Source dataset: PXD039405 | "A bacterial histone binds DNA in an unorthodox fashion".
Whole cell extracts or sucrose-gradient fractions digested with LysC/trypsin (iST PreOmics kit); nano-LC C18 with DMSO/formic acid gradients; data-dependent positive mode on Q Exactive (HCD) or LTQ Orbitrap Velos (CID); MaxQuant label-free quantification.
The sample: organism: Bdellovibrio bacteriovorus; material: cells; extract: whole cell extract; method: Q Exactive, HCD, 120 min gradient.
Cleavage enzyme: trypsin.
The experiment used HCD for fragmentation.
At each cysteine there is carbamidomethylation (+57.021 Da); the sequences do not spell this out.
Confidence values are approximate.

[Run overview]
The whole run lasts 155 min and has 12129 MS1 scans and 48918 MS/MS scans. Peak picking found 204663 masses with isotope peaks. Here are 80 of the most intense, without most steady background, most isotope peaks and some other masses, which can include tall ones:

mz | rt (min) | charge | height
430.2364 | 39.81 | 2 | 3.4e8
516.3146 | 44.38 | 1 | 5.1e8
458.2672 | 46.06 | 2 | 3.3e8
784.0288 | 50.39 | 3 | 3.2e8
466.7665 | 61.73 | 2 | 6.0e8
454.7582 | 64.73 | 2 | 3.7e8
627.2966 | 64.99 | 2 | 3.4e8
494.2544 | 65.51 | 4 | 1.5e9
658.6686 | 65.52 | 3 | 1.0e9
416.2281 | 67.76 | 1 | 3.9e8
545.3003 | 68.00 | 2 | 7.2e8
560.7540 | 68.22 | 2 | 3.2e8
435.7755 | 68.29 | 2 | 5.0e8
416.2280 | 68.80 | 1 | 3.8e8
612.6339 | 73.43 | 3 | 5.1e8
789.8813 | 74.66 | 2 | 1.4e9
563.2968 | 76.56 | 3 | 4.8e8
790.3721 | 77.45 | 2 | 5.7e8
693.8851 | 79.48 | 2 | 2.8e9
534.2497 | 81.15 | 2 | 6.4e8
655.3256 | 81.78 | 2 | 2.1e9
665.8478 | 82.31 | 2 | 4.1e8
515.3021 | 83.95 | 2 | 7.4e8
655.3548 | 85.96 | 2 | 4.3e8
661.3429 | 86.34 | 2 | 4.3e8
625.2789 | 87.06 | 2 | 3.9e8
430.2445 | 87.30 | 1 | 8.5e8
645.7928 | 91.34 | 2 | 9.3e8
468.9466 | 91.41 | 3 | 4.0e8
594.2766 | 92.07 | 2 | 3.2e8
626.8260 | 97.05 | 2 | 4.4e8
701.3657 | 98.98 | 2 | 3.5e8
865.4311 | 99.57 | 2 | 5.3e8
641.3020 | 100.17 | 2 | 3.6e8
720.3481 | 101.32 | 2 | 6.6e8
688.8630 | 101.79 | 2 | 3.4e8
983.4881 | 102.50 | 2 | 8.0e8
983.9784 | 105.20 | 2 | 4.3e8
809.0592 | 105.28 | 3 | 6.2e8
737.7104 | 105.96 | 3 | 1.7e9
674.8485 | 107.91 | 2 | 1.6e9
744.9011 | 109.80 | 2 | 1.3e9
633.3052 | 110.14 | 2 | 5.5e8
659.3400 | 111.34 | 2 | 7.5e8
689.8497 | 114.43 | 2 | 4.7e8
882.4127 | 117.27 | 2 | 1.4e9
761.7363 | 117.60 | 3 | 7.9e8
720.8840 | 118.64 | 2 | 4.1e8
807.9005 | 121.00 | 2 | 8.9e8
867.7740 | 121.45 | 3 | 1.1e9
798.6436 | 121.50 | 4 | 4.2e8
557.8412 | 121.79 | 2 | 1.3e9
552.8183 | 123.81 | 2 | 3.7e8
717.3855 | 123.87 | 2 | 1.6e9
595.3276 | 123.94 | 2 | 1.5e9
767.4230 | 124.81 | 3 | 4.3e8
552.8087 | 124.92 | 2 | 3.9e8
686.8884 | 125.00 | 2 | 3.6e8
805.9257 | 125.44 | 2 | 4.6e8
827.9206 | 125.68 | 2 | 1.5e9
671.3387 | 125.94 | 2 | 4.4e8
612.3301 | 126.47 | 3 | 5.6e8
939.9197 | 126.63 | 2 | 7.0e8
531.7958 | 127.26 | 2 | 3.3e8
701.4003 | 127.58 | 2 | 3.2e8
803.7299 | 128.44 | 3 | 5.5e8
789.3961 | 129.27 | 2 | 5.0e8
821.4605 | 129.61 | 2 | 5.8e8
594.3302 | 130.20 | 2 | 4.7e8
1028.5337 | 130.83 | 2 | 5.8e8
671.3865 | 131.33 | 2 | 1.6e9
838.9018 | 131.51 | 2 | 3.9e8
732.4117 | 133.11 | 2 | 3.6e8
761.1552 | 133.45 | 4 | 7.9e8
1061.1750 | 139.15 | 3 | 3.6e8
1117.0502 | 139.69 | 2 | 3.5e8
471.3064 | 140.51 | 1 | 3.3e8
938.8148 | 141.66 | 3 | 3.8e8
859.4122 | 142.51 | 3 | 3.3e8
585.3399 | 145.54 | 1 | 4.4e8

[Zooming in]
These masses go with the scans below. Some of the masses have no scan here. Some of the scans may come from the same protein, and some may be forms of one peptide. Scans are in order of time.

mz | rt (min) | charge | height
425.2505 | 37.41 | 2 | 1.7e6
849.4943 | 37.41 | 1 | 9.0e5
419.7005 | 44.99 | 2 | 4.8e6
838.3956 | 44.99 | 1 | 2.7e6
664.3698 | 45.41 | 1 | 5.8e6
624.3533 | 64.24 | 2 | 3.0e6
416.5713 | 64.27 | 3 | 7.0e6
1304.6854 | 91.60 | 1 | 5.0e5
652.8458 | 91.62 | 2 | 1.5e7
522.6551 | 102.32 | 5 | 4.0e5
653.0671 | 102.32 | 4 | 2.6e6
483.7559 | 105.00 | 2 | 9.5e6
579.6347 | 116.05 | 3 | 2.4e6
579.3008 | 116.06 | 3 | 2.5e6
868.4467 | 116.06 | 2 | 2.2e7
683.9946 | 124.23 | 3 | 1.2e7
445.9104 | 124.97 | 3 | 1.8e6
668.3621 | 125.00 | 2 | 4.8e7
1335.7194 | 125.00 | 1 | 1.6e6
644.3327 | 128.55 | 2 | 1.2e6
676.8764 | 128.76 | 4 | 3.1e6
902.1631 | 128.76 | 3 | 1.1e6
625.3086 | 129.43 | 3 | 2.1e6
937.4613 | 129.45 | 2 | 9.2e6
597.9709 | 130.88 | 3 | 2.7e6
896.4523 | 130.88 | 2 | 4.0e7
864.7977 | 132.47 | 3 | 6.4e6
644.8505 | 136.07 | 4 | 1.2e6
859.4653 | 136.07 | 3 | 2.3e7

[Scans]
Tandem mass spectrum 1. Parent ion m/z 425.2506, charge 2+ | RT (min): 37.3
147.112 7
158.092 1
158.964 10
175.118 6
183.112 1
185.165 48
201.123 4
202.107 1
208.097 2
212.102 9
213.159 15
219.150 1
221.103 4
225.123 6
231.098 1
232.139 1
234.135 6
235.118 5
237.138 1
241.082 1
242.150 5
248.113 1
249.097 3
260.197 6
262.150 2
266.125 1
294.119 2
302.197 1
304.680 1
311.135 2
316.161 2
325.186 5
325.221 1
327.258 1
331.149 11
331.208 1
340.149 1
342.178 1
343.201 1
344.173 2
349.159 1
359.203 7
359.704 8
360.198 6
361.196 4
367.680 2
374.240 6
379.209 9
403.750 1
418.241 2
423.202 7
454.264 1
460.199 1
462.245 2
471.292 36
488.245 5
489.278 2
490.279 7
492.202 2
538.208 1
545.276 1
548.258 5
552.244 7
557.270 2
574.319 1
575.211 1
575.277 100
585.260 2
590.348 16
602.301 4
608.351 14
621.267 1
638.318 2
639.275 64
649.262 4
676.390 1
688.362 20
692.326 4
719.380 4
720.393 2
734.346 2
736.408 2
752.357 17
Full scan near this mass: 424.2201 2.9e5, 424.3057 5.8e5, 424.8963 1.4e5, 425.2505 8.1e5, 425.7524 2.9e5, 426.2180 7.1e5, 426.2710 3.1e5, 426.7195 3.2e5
Peptide call: IQHPNIK (99%)
From: Aconitate hydratase (acnA, Q6MIH9)
Labelled peaks: y1 147.11, y2 260.20, y3 374.24, y4 471.29, y5 608.35, y5++ 304.68, y6 736.41, b2 242.15, b3 379.21, y4-NH3 454.26, y6-NH3 719.38, y6-NH3++ 360.20, b2-NH3 225.12, b3-H2O 361.20
Another precursor seems to contribute: VLSETM(ox)R/2 at m/z 426.22, with y1 175.12, b2 213.16, y3 423.20, y4 552.24, y5 639.28, y6 752.36

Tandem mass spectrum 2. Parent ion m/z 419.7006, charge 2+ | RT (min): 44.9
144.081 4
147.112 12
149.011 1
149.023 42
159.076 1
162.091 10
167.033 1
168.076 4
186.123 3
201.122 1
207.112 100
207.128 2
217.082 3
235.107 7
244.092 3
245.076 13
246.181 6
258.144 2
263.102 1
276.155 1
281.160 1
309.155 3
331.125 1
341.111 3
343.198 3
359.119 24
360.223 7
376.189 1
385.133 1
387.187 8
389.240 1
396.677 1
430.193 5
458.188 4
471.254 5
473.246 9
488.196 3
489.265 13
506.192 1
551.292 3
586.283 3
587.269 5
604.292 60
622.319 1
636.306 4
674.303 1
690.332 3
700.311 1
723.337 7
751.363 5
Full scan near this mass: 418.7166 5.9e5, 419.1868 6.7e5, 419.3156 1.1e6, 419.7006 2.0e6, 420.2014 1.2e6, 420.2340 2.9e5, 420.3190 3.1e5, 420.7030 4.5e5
Peptide call: SFDENVK (99%)
From: Aconitate hydratase (acnA, Q6MIH9)
Labelled peaks: y1 147.11, y2 246.18, y3 360.22, y4 489.27, y5 604.29, y6 751.36, b2 235.11, y3-NH3 343.20, y4-H2O 471.25, y5-H2O 586.28, y5-NH3 587.27, a2 207.11, DE-CO internal 217.08, EN internal 244.09, DE internal 245.08, FD internal 263.10, DEN-H2O internal 341.11, DEN internal 359.12, DENV internal 458.19

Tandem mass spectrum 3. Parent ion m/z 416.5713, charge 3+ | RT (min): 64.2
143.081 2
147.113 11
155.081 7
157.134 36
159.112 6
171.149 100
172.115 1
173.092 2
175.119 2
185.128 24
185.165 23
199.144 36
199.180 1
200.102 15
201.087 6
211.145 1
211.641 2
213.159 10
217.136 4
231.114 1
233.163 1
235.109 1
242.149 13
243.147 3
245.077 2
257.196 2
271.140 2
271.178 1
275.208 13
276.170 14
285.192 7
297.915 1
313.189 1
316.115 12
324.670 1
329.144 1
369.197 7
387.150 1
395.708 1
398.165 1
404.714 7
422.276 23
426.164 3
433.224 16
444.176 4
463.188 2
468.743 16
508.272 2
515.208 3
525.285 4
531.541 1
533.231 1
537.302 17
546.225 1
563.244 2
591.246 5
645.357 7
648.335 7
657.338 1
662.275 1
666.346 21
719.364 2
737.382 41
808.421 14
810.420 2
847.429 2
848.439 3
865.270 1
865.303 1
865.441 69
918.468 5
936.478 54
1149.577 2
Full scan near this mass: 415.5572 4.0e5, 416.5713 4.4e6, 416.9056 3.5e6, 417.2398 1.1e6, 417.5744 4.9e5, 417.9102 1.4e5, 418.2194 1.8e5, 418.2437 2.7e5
Peptide call: VVLAGAAEDFKK (99%)
From: Aconitate hydratase (acnA, Q6MIH9)
Labelled peaks: y1 147.11, y2 275.21, y3 422.28, y3++ 211.64, y4 537.30, y5 666.35, y6 737.38, y6++ 369.20, y7 808.42, y7++ 404.71, y8 865.44, y8++ 433.22, y9 936.48, y9++ 468.74, y10++ 525.29, b2 199.14, y2-H2O 257.20, y5-H2O 648.34, y5-H2O++ 324.67, y7-H2O++ 395.71, y8-H2O 847.43, y9-H2O 918.47, a2 171.15, AA internal 143.08, LA-CO internal 157.13, AE-CO internal 173.09, LA internal 185.13, VL-CO internal 185.17, AGA internal 200.10, AE internal 201.09, VL internal 213.16, LAG internal 242.15, ED internal 245.08, AGAA internal 271.14, FK internal 276.17, LAGA internal 313.19, AED internal 316.12, GAAE internal 329.14, AAED internal 387.15, y8-H2O M+1 848.44

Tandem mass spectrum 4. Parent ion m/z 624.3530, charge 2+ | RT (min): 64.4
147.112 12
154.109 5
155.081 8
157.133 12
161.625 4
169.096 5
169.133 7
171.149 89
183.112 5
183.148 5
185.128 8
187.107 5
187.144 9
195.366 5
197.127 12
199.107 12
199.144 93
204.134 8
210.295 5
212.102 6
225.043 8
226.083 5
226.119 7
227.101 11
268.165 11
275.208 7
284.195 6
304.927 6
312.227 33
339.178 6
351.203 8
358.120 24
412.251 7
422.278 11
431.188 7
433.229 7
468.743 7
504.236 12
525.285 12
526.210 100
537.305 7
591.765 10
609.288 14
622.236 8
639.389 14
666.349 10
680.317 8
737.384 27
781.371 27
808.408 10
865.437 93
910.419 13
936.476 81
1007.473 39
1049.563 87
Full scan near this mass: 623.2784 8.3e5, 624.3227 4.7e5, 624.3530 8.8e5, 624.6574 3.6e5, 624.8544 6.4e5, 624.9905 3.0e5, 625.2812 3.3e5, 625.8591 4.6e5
The same neutral mass as scan 3, at another charge and at about the same time. The peaks in common include that scan's y5, y6, y7, y8, y8++, y9, y9++ and y10++.
Peptide call: VVLAGAAEDFKK (99%)
From: Aconitate hydratase (acnA, Q6MIH9)
Labelled peaks: y1 147.11, y2 275.21, y3 422.28, y4 537.31, y5 666.35, y6 737.38, y7 808.41, y8 865.44, y8++ 433.23, y9 936.48, y9++ 468.74, y10 1049.56, y10++ 525.29, b2 199.14, b3 312.23, a2 171.15, LA-CO internal 157.13, LA internal 185.13, VLA internal 284.20
Another precursor seems to contribute: AKPITQPGAPETAEEFGK/3 at m/z 624.32, with y2 204.13, y3 351.20, y5 609.29, y7 781.37, y8 910.42, y9 1007.47

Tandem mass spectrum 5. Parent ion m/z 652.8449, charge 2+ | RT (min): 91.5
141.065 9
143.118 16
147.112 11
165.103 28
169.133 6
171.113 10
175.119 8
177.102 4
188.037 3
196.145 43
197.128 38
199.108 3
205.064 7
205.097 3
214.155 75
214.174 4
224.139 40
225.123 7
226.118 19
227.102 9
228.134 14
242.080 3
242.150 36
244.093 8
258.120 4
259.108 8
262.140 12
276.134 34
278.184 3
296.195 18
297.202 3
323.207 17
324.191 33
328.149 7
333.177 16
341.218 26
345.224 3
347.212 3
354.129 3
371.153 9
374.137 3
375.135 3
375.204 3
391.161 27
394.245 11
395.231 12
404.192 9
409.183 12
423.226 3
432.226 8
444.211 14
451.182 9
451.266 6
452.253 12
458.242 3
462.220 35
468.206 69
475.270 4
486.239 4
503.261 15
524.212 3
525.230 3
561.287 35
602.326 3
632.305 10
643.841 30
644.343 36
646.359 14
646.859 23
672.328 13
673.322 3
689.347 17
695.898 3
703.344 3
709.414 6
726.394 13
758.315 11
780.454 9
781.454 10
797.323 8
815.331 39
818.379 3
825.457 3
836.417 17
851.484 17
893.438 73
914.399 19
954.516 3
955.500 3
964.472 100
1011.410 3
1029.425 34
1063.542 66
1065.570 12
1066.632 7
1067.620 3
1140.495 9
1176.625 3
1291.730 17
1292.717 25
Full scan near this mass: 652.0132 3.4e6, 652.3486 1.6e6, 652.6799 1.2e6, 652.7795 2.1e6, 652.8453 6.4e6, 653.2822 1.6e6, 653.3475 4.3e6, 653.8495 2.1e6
Peptide call: QLVAGFQVEADK (99%)
From: Aconitate hydratase (acnA, Q6MIH9)
Labelled peaks: y1 147.11, y2 262.14, y3 333.18, y4 462.22, y5 561.29, y6 689.35, y7 836.42, y8 893.44, y9 964.47, y10 1063.54, y11 1176.63, b2 242.15, b3 341.22, y4-H2O 444.21, b2-H2O 224.14, b2-NH3 225.12, b3-H2O 323.21, b3-NH3 324.19, b4-H2O 394.25, b4-NH3 395.23, b5-H2O 451.27, b5-NH3 452.25, b7-H2O 726.39, b8-H2O 825.46, a2 214.16, precursor-H2O++ 643.84, VA-CO internal 143.12, VA internal 171.11, GF-CO internal 177.10, GF internal 205.10, QV internal 228.13, FQ internal 276.13, FQV internal 375.20, AGFQ internal 404.19, GFQV internal 432.23, precursor-H2O++ M+1 644.34

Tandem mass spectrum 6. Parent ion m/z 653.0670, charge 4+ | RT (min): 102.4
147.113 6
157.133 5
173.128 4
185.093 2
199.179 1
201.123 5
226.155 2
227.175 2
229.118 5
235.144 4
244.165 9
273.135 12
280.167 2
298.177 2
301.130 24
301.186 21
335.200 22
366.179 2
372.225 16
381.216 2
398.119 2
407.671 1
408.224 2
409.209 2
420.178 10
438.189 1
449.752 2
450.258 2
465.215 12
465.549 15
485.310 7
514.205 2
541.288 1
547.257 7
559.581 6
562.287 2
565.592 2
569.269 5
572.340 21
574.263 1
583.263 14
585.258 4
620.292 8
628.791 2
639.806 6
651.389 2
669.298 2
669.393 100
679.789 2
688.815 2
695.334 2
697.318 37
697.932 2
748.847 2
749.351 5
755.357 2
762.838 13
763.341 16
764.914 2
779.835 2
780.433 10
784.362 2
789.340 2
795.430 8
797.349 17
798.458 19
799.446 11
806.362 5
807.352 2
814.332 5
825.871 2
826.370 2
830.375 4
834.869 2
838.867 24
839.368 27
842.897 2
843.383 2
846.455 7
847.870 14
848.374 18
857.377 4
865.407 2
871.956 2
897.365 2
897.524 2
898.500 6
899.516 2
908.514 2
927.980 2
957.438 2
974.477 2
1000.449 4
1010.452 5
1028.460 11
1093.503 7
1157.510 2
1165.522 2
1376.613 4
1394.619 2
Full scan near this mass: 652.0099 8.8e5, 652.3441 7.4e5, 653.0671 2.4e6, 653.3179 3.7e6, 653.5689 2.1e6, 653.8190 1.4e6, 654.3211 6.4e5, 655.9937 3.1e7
Peptide call: HYHFNDTLHLDMSTVEPSLAGPK (99%)
From: Aconitate hydratase (acnA, Q6MIH9)
Labelled peaks: y1 147.11, y2 244.17, y3 301.19, y4 372.23, y5 485.31, y6 572.34, y7 669.39, y7++ 335.20, b2 301.13, b3 438.19, b4 585.26, b6 814.33, b6++ 407.67, b8 1028.46, b9 1165.52, b9++ 583.26, b10++ 639.81, b11++ 697.32, b11+++ 465.22, b12++ 762.84, b13++ 806.36, y2-H2O 226.16, y7-H2O 651.39, y8-H2O 780.43, b3-H2O 420.18, b7-H2O 897.37, b8-H2O 1010.45, b9-H2O++ 574.26, b11-NH3 1376.61, b13-H2O++ 797.35, b14-H2O++ 847.87, a2 273.14, TV-CO internal 173.13, PS internal 185.09, TV internal 201.12, LD internal 229.12, PSL-H2O internal 280.17, PSL internal 298.18, HLD internal 366.18, HFND internal 514.21, b11+++ M+1 465.55, b12++ M+1 763.34, b14-H2O++ M+1 848.37

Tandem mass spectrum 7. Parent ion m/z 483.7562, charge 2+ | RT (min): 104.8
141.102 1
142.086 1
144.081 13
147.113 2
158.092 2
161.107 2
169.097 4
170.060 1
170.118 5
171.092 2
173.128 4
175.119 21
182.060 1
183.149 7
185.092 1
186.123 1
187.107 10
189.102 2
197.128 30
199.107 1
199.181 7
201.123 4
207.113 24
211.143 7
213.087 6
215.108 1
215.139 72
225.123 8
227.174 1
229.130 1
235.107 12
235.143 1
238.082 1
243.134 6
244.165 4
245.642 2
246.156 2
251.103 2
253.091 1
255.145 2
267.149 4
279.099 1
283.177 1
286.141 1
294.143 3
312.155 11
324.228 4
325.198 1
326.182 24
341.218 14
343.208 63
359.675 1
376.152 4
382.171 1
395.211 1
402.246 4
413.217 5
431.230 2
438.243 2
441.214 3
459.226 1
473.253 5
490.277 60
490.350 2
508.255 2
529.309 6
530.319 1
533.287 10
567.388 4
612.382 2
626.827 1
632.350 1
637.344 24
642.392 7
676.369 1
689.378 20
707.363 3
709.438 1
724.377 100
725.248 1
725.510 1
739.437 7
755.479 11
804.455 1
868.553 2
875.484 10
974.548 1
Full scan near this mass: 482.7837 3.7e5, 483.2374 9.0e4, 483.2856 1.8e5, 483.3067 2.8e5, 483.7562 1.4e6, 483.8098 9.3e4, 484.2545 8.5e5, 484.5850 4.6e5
Peptide call: EISFFPAR (99%)
From: Aconitate hydratase (acnA, Q6MIH9)
Labelled peaks: y1 175.12, y2 246.16, y3 343.21, y4 490.28, y4++ 245.64, y5 637.34, y6 724.38, b2 243.13, y1-NH3 158.09, y2-NH3 229.13, y3-H2O 325.20, y3-NH3 326.18, y4-NH3 473.25, b2-H2O 225.12, b3-H2O 312.16, b4-H2O 459.23, a2 215.14, PA-CO internal 141.10, PA internal 169.10, IS-CO internal 173.13, IS internal 201.12, SF-CO internal 207.11, SF internal 235.11

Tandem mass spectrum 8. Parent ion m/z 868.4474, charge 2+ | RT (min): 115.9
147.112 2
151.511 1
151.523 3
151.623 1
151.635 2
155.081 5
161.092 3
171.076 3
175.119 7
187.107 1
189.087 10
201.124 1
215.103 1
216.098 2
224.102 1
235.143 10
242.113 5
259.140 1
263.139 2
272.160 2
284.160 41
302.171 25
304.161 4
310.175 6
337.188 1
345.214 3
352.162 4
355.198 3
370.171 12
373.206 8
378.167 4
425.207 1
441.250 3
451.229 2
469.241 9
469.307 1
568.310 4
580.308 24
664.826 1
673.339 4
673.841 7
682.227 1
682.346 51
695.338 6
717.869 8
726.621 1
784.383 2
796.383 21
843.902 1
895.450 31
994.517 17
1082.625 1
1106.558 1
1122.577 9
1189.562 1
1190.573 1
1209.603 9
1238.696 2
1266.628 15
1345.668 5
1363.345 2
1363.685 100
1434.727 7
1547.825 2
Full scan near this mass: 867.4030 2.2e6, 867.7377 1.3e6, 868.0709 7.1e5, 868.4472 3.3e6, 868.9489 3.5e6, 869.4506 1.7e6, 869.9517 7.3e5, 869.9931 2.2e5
Peptide call: TSLAPGSQVVTDYLER (99%)
From: Aconitate hydratase (acnA, Q6MIH9)
Labelled peaks: y1 175.12, y2 304.16, y4 580.31, y5 695.34, y6 796.38, y7 895.45, y8 994.52, y9 1122.58, y10 1209.60, y11 1266.63, y12 1363.69, y12++ 682.35, y13 1434.73, y13++ 717.87, b2 189.09, b3 302.17, b4 373.21, y12-H2O 1345.67, y12-H2O++ 673.34, b2-H2O 171.08, b3-H2O 284.16, b4-H2O 355.20, a2 161.09, a4 345.21, PG internal 155.08, SL internal 201.12, SQ internal 216.10, PGS-H2O internal 224.10, PGS internal 242.11, SLA internal 272.16, PGSQ internal 370.17, PGSQV internal 469.24, PGSQVV internal 568.31, y12-H2O++ M+1 673.84

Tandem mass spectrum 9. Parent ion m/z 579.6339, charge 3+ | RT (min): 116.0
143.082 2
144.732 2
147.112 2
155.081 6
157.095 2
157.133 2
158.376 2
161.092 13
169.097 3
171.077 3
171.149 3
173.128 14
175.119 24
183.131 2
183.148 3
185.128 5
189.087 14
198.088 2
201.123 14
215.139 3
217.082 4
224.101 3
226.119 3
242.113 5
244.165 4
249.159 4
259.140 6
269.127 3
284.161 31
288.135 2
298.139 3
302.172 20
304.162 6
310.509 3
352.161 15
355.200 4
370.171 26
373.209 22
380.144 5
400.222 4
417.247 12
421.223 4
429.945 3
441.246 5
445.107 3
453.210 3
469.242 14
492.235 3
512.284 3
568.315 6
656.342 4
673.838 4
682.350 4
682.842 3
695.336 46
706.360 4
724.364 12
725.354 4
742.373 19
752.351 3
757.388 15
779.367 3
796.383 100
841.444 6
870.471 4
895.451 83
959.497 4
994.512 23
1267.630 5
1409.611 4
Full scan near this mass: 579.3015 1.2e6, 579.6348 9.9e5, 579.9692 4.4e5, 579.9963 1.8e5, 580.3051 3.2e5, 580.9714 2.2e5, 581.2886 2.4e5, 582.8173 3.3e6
Peptide call: TSLAPGSQVVTDYLER isolated at M+1 (99%)
From: Aconitate hydratase (acnA, Q6MIH9)
Labelled peaks: y1 175.12, y2 304.16, y3 417.25, y5 695.34, y6 796.38, y7 895.45, y8 994.51, y12++ 682.35, b2 189.09, b3 302.17, b4 373.21, b8 742.37, b9 841.44, y3-NH3 400.22, y12-NH3++ 673.84, b2-H2O 171.08, b3-H2O 284.16, b4-H2O 355.20, b8-H2O 724.36, b8-NH3 725.35, a2 161.09, PG internal 155.08, LA-CO internal 157.13, AP internal 169.10, SL-CO internal 173.13, LA internal 185.13, SL internal 201.12, TD internal 217.08, PGS-H2O internal 224.10, APG internal 226.12, PGS internal 242.11, PGSQ internal 370.17, TDY internal 380.14, PGSQV internal 469.24

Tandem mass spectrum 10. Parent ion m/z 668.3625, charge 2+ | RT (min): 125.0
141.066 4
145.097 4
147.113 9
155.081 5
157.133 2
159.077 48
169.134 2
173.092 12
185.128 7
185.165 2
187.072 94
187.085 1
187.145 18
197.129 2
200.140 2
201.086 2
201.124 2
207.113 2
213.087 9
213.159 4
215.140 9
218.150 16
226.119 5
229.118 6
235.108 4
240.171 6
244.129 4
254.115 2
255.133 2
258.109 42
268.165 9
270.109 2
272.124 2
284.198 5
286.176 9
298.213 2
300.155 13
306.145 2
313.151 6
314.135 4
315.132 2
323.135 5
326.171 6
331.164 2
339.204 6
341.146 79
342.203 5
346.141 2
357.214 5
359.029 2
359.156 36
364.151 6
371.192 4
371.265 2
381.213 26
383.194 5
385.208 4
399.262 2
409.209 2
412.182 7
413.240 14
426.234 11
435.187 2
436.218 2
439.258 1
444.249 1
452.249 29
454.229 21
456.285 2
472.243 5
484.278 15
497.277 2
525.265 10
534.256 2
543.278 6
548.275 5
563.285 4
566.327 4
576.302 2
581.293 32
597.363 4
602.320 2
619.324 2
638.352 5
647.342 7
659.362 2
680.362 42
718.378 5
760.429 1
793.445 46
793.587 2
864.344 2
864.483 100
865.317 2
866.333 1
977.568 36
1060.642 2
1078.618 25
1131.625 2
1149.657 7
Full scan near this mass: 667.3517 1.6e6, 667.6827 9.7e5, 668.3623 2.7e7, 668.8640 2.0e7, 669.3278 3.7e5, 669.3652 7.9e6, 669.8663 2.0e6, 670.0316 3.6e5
Peptide call: DAATIALVEAYAK (99%)
From: Aconitate hydratase (acnA, Q6MIH9)
Labelled peaks: y1 147.11, y2 218.15, y3 381.21, y4 452.25, y5 581.29, y6 680.36, y7 793.45, y8 864.48, y9 977.57, y10 1078.62, y11 1149.66, b2 187.07, b3 258.11, b4 359.16, b5 472.24, b6 543.28, y2-H2O 200.14, y2-NH3 201.12, y5-H2O 563.29, y11-H2O++ 566.33, b4-H2O 341.15, b5-H2O 454.23, b6-H2O 525.27, b7-H2O 638.35, a2 159.08, a4 331.16, a5 444.25, precursor-H2O++ 659.36, IA-CO internal 157.13, IA internal 185.13, LV-CO internal 185.17, TI-CO internal 187.15, TI-H2O internal 197.13, EA internal 201.09, AY-CO internal 207.11, LV internal 213.16, TI internal 215.14, AAT-H2O internal 226.12, VE internal 229.12, AY internal 235.11, AAT internal 244.13, ATI-H2O internal 268.17, ALV internal 284.20, ATI internal 286.18, IAL internal 298.21, VEA internal 300.16, AYA internal 306.15, LVE internal 342.20, EAY-H2O internal 346.14, AATI internal 357.21, EAY internal 364.15, TIAL internal 399.26, ALVE internal 413.24
Another precursor seems to contribute: TAFDVILVDAGANKINVIK/3 at m/z 667.72, with b2 173.09, b4 435.19, b5 534.26, b6 647.34, b7 760.43

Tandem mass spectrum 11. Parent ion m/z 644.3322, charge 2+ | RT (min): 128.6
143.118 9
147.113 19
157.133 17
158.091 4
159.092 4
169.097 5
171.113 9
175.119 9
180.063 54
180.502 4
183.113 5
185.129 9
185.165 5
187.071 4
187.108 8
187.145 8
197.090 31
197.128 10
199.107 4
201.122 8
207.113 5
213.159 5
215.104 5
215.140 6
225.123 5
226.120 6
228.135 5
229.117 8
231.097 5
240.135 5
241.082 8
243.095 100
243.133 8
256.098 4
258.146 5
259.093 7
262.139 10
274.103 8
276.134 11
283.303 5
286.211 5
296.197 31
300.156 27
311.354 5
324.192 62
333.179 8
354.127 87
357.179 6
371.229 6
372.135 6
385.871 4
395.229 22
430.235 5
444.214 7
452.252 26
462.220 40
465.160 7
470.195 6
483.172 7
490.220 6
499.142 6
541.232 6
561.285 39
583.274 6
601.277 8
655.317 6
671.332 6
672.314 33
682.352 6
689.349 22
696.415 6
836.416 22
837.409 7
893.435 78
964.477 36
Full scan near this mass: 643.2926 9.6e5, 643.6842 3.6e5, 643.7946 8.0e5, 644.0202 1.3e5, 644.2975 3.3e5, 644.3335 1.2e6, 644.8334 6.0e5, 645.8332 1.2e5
Against scan 5, this peptide measures about 17.03 Da lighter. Recurring here: that scan's y2, y3, y4, y5, y6, y7, y8 and y9. Moved by the same mass: that scan's b2 to 225.12, b3 to 324.19.
Peptide call: (pyro)-QLVAGFQVEADK (99%)
From: Aconitate hydratase (acnA, Q6MIH9)
Labelled peaks: y1 147.11, y2 262.14, y3 333.18, y4 462.22, y5 561.29, y6 689.35, y7 836.42, y8 893.44, y9 964.48, b2 225.12, b3 324.19, b4 395.23, b5 452.25, y4-H2O 444.21, y6-H2O 671.33, y6-NH3 672.31, b2-H2O 207.11, a2 197.13, a3 296.20, VA-CO internal 143.12, VA internal 171.11, LV-CO internal 185.17, AD internal 187.07, VE-CO internal 201.12, LV internal 213.16, QV internal 228.14, VE internal 229.12, FQ internal 276.13, VEA internal 300.16, QVE internal 357.18

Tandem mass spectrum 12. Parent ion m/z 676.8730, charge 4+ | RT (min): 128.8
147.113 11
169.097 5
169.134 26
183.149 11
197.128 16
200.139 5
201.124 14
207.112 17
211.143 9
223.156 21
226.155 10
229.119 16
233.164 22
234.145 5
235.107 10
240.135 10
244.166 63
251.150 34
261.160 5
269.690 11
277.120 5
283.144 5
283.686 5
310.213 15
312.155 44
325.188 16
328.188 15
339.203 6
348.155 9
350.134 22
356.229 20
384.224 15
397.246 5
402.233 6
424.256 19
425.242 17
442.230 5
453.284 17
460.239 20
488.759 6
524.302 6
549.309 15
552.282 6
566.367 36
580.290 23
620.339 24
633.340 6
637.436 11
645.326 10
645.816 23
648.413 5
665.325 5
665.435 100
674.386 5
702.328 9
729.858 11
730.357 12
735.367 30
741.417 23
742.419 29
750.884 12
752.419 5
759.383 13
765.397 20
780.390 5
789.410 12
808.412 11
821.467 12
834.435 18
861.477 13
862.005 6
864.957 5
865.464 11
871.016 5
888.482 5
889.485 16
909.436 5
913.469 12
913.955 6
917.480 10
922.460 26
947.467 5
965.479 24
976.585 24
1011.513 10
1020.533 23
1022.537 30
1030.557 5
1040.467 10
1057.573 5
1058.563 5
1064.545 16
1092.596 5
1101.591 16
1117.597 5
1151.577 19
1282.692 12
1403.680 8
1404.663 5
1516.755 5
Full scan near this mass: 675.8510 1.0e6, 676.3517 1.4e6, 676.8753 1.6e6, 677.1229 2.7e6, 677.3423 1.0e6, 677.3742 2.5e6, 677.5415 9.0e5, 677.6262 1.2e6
Peptide call: KINPLVPVDLVIDHSVMVDAFGTPK (99%)
From: Aconitate hydratase (acnA, Q6MIH9)
Labelled peaks: y1 147.11, y2 244.17, y4 402.23, y5 549.31, y6 620.34, y7 735.37, y8 834.44, y9 965.48, y10 1064.55, y11 1151.58, y13 1403.68, y13++ 702.33, y14 1516.76, y15++ 808.41, y16++ 864.96, y17++ 922.46, y19++ 1020.53, b3 356.23, b4 453.28, b5 566.37, b5++ 283.69, b6 665.44, b9 976.59, y2-H2O 226.16, y3-NH3 328.19, y4-H2O 384.22, y9-H2O 947.47, y17-H2O++ 913.47, y17-NH3++ 913.96, y19-H2O++ 1011.51, y21-H2O++ 1117.60, b3-NH3 339.20, b6-NH3 648.41, b16-NH3++ 862.01, a6 637.44, VP-CO internal 169.13, PL-CO internal 183.15, VP internal 197.13, DL-CO internal 201.12, PL internal 211.14, DL internal 229.12, PLV internal 310.21, PVD internal 312.16, INP internal 325.19, NPLV internal 424.26, PVDL internal 425.24, y16++ M+1 865.46
Another precursor seems to contribute: SFDLFPALPESK/2 at m/z 675.85, with y2 234.15, b2 235.11, b3 350.13, y4 460.24, y7 741.42, y8 888.48

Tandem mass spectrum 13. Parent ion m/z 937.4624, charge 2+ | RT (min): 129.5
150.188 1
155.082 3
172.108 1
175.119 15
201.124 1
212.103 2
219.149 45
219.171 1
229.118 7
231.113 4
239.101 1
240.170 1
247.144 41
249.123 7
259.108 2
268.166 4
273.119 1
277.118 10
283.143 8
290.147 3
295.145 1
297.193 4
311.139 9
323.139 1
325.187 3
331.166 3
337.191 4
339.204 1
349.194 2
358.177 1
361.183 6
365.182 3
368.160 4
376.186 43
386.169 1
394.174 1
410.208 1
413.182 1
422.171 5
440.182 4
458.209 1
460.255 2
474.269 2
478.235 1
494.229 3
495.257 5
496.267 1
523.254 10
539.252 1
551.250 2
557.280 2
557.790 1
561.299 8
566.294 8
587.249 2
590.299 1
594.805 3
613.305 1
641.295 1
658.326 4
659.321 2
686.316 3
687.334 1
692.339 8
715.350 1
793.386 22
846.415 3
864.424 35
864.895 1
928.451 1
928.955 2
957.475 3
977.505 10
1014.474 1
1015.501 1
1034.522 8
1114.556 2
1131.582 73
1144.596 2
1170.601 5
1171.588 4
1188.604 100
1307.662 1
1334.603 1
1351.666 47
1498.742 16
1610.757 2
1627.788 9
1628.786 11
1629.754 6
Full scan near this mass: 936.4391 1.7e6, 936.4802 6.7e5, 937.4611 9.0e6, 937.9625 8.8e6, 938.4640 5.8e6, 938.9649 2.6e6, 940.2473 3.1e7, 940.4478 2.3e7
Peptide call: FVEFYGPGLATMSLADR (99%)
From: Aconitate hydratase (acnA, Q6MIH9)
Labelled peaks: y1 175.12, y2 290.15, y3 361.18, y4 474.27, y5 561.30, y6 692.34, y7 793.39, y8 864.42, y9 977.51, y10 1034.52, y11 1131.58, y11++ 566.29, y12 1188.60, y12++ 594.81, y13 1351.67, y14 1498.74, y15 1627.79, b2 247.14, b3 376.19, b4 523.25, b5 686.32, y2-NH3 273.12, y8-H2O 846.42, y11-NH3 1114.56, y12-H2O 1170.60, y15-NH3 1610.76, b3-H2O 358.18, a2 219.15, a4 495.26, a5 658.33, precursor-H2O++ 928.45, precursor-NH3++ 928.96, GP internal 155.08, SL internal 201.12, GPG internal 212.10, VE internal 229.12, EF-CO internal 249.12, EF-H2O internal 259.11, PGL internal 268.17, EF internal 277.12, FY-CO internal 283.14, FY internal 311.14, GPGL internal 325.19, PGLA internal 339.20, FYG internal 368.16, EFY-H2O internal 422.17, EFY internal 440.18, VEFY internal 539.25, y15 M+1 1628.79

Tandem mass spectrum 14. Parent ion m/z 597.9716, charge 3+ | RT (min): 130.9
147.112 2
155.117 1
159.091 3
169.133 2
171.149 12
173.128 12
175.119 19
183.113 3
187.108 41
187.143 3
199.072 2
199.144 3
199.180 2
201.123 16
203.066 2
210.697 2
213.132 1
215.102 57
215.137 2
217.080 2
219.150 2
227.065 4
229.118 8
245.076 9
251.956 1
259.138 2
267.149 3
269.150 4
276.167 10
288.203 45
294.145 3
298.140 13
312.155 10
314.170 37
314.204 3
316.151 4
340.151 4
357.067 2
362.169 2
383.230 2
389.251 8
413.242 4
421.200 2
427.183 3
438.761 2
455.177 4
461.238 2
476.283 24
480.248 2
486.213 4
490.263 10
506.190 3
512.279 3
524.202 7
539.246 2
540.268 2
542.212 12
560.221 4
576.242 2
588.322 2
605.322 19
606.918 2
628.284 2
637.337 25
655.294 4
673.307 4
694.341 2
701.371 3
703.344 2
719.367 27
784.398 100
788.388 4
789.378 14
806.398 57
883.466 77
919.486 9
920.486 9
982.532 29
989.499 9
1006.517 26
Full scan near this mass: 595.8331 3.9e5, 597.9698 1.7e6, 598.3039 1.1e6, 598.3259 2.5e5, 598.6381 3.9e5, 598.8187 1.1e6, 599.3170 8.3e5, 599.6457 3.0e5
Peptide call: EDIDSLLSLSNESLTR (99%)
From: Aconitate hydratase (acnA, Q6MIH9)
Labelled peaks: y1 175.12, y2 276.17, y3 389.25, y4 476.28, y5 605.32, y6 719.37, y7 806.40, y8 919.49, y9 1006.52, b2 245.08, b5 560.22, b6 673.31, y2-NH3 259.14, y7-H2O 788.39, y7-NH3 789.38, y9-NH3 989.50, b2-H2O 227.07, b3-H2O 340.15, b4-H2O 455.18, b5-H2O 542.21, b6-H2O 655.29, a2 217.08, IDS-H2O internal 298.14, IDS internal 316.15, y8 M+1 920.49
Another precursor seems to contribute: DVVVFFSDIR/2 at m/z 598.82, with b2 215.10, y2 288.20, b3 314.17, b4 413.24, y4 490.26, y6 784.40, y7 883.47, y8 982.53

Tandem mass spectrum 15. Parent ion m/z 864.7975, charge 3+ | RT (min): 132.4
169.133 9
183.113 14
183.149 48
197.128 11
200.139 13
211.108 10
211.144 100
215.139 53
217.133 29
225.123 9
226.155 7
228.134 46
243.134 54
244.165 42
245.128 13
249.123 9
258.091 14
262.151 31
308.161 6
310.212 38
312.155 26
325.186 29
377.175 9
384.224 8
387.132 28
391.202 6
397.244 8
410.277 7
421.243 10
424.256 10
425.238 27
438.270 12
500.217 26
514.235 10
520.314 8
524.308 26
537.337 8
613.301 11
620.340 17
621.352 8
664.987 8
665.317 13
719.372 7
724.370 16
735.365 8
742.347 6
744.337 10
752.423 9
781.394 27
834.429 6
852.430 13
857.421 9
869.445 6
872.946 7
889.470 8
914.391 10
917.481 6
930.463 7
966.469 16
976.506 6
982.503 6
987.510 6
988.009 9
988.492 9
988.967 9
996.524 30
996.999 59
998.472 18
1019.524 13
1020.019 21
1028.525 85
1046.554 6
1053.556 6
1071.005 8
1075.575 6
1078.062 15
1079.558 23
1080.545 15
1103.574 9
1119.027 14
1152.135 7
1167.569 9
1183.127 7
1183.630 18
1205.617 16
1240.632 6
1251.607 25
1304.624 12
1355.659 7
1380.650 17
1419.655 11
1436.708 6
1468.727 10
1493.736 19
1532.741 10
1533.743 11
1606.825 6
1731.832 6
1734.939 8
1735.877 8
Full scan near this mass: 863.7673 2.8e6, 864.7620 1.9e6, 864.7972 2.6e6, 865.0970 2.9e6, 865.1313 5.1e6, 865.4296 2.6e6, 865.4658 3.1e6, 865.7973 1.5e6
Compared with scan 12, this peptide measures about 112.09 Da lighter. Shared peaks include that scan's y2, y6, y7 and y8.
Peptide call: INPLVPVDLVIDHSVM(ox)VDAFGTPK (99%)
From: Aconitate hydratase (acnA, Q6MIH9)
Labelled peaks: y2 244.17, y6 620.34, y7 735.37, y8 834.43, y10 1080.55, y11 1167.57, y12 1304.62, y13 1419.66, y14 1532.74, y16++ 872.95, y17++ 930.46, y19++ 1028.53, y20++ 1078.06, y22++ 1183.13, b2 228.13, b3 325.19, b4 438.27, b5 537.34, y2-H2O 226.16, y4-H2O 384.22, y11-CH4SO 1103.57, y12-CH4SO 1240.63, y13-CH4SO 1355.66, y19-CH4SO++ 996.52, y19-H2O++ 1019.52, y19-NH3++ 1020.02, b2-NH3 211.11, b3-NH3 308.16, b4-NH3 421.24, b5-NH3 520.31, a2 200.14, a4 410.28, PLV internal 310.21, PVD internal 312.16, NPLV internal 424.26, PVDL internal 425.24, PVDLV internal 524.31, y22++ M+1 1183.63, y14 M+1 1533.74
Another precursor seems to contribute: ELLPFPCEIIEGDLNAGPLHDSR/3 at m/z 864.76, with b2 243.13, y2 262.15, y3 377.18, y4 514.24, y6 724.37, y7 781.39, y8 852.43, b7 857.42, y9 966.47, y10 1079.56, y12 1251.61, y13 1380.65, y14 1493.74, y15 1606.83

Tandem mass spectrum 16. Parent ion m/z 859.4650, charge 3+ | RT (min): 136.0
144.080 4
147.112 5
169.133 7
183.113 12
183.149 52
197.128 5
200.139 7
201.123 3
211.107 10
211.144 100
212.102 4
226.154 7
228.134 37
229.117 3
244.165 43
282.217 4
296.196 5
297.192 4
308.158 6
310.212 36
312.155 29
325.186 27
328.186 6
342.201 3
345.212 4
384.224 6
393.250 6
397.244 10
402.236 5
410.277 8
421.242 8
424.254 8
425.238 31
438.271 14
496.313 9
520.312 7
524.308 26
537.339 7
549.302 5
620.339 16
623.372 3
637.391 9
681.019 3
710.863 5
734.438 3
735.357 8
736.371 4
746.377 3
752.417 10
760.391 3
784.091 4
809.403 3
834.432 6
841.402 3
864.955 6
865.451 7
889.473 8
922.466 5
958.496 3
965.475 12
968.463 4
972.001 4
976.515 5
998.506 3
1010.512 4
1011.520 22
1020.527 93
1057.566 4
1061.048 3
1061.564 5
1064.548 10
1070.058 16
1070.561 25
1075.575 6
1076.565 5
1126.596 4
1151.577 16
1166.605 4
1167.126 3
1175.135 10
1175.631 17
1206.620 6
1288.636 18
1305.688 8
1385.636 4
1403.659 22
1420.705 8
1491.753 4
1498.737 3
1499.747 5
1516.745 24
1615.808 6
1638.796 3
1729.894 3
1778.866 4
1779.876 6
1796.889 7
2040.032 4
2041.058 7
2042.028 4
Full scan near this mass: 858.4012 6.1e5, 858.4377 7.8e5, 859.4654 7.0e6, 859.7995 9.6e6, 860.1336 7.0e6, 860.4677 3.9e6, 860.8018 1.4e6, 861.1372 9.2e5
Relative to scan 15, this peptide measures about 16.00 Da lighter. The peaks in common include scan 15's b2, b3, b4, b5, y2, y6, y7 and y8. Shifted by that mass: scan 15's y10 to 1064.55, y11 to 1151.58, y12 to 1288.64, y13 to 1403.66, y14 to 1516.75.
Peptide call: INPLVPVDLVIDHSVMVDAFGTPK (99%)
From: Aconitate hydratase (acnA, Q6MIH9)
Labelled peaks: y1 147.11, y2 244.17, y3 345.21, y4 402.24, y5 549.30, y6 620.34, y7 735.36, y8 834.43, y9 965.48, y10 1064.55, y11 1151.58, y12 1288.64, y13 1403.66, y14 1516.75, y15 1615.81, y16++ 864.96, y17++ 922.47, y18++ 972.00, y19 2040.03, y19++ 1020.53, y20++ 1070.06, y21++ 1126.60, y22++ 1175.14, b2 228.13, b3 325.19, b4 438.27, b5 537.34, b22++ 1167.13, y2-H2O 226.15, y3-NH3 328.19, y4-H2O 384.22, y13-H2O 1385.64, y14-H2O 1498.74, y19-H2O++ 1011.52, y20-H2O++ 1061.05, y22-NH3++ 1166.61, b2-NH3 211.11, b3-NH3 308.16, b4-NH3 421.24, b5-NH3 520.31, b23-H2O++ 1206.62, a2 200.14, a3 297.19, a4 410.28, VP-CO internal 169.13, PL-CO internal 183.15, VP internal 197.13, DL-CO internal 201.12, PL internal 211.14, NP internal 212.10, DL internal 229.12, VPV internal 296.20, PLV internal 310.21, PVD internal 312.16, NPLV internal 424.25, PVDL internal 425.24, PVDLV internal 524.31, PVDLVI internal 637.39, y16++ M+1 865.45, y20++ M+1 1070.56, y22++ M+1 1175.63, y14-H2O M+1 1499.75

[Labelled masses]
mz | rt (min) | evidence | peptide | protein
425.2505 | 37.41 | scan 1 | IQHPNIK | acnA
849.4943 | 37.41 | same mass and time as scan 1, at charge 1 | IQHPNIK | acnA
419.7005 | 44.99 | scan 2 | SFDENVK | acnA
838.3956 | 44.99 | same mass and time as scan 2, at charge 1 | SFDENVK | acnA
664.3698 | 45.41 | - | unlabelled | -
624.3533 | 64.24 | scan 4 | VVLAGAAEDFKK | acnA
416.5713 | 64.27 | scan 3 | VVLAGAAEDFKK | acnA
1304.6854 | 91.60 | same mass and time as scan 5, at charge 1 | QLVAGFQVEADK | acnA
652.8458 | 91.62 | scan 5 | QLVAGFQVEADK | acnA
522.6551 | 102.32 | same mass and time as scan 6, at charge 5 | HYHFNDTLHLDMSTVEPSLAGPK | acnA
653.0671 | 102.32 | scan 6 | HYHFNDTLHLDMSTVEPSLAGPK | acnA
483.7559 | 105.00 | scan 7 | EISFFPAR | acnA
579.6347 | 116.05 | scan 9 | TSLAPGSQVVTDYLER isolated at M+1 | acnA
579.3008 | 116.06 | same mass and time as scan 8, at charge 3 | TSLAPGSQVVTDYLER | acnA
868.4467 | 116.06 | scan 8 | TSLAPGSQVVTDYLER | acnA
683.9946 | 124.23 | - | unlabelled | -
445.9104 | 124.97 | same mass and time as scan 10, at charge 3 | DAATIALVEAYAK | acnA
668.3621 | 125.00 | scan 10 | DAATIALVEAYAK | acnA
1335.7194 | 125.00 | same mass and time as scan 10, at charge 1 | DAATIALVEAYAK | acnA
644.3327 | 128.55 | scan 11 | (pyro)-QLVAGFQVEADK | acnA
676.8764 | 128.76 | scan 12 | KINPLVPVDLVIDHSVMVDAFGTPK | acnA
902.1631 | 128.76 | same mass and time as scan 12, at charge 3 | KINPLVPVDLVIDHSVMVDAFGTPK | acnA
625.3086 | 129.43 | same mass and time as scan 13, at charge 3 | FVEFYGPGLATMSLADR | acnA
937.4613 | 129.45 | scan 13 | FVEFYGPGLATMSLADR | acnA
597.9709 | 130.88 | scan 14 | EDIDSLLSLSNESLTR | acnA
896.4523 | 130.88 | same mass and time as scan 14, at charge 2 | EDIDSLLSLSNESLTR | acnA
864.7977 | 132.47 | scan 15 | INPLVPVDLVIDHSVM(ox)VDAFGTPK | acnA
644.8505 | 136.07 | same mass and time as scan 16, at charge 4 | INPLVPVDLVIDHSVMVDAFGTPK | acnA
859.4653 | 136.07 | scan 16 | INPLVPVDLVIDHSVMVDAFGTPK | acnA

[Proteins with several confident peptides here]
- Scans 1, 2, 3, 4, 5, 6, 7, 8, 9, 10, 11, 12, 13, 14, 15 and 16: 12 peptides of Aconitate hydratase (acnA, Q6MIH9). These scans cover residues 30-36, 61-84, 115-146, 283-299, 332-344, 357-379, 385-408 and 470-485 of its 894 residues.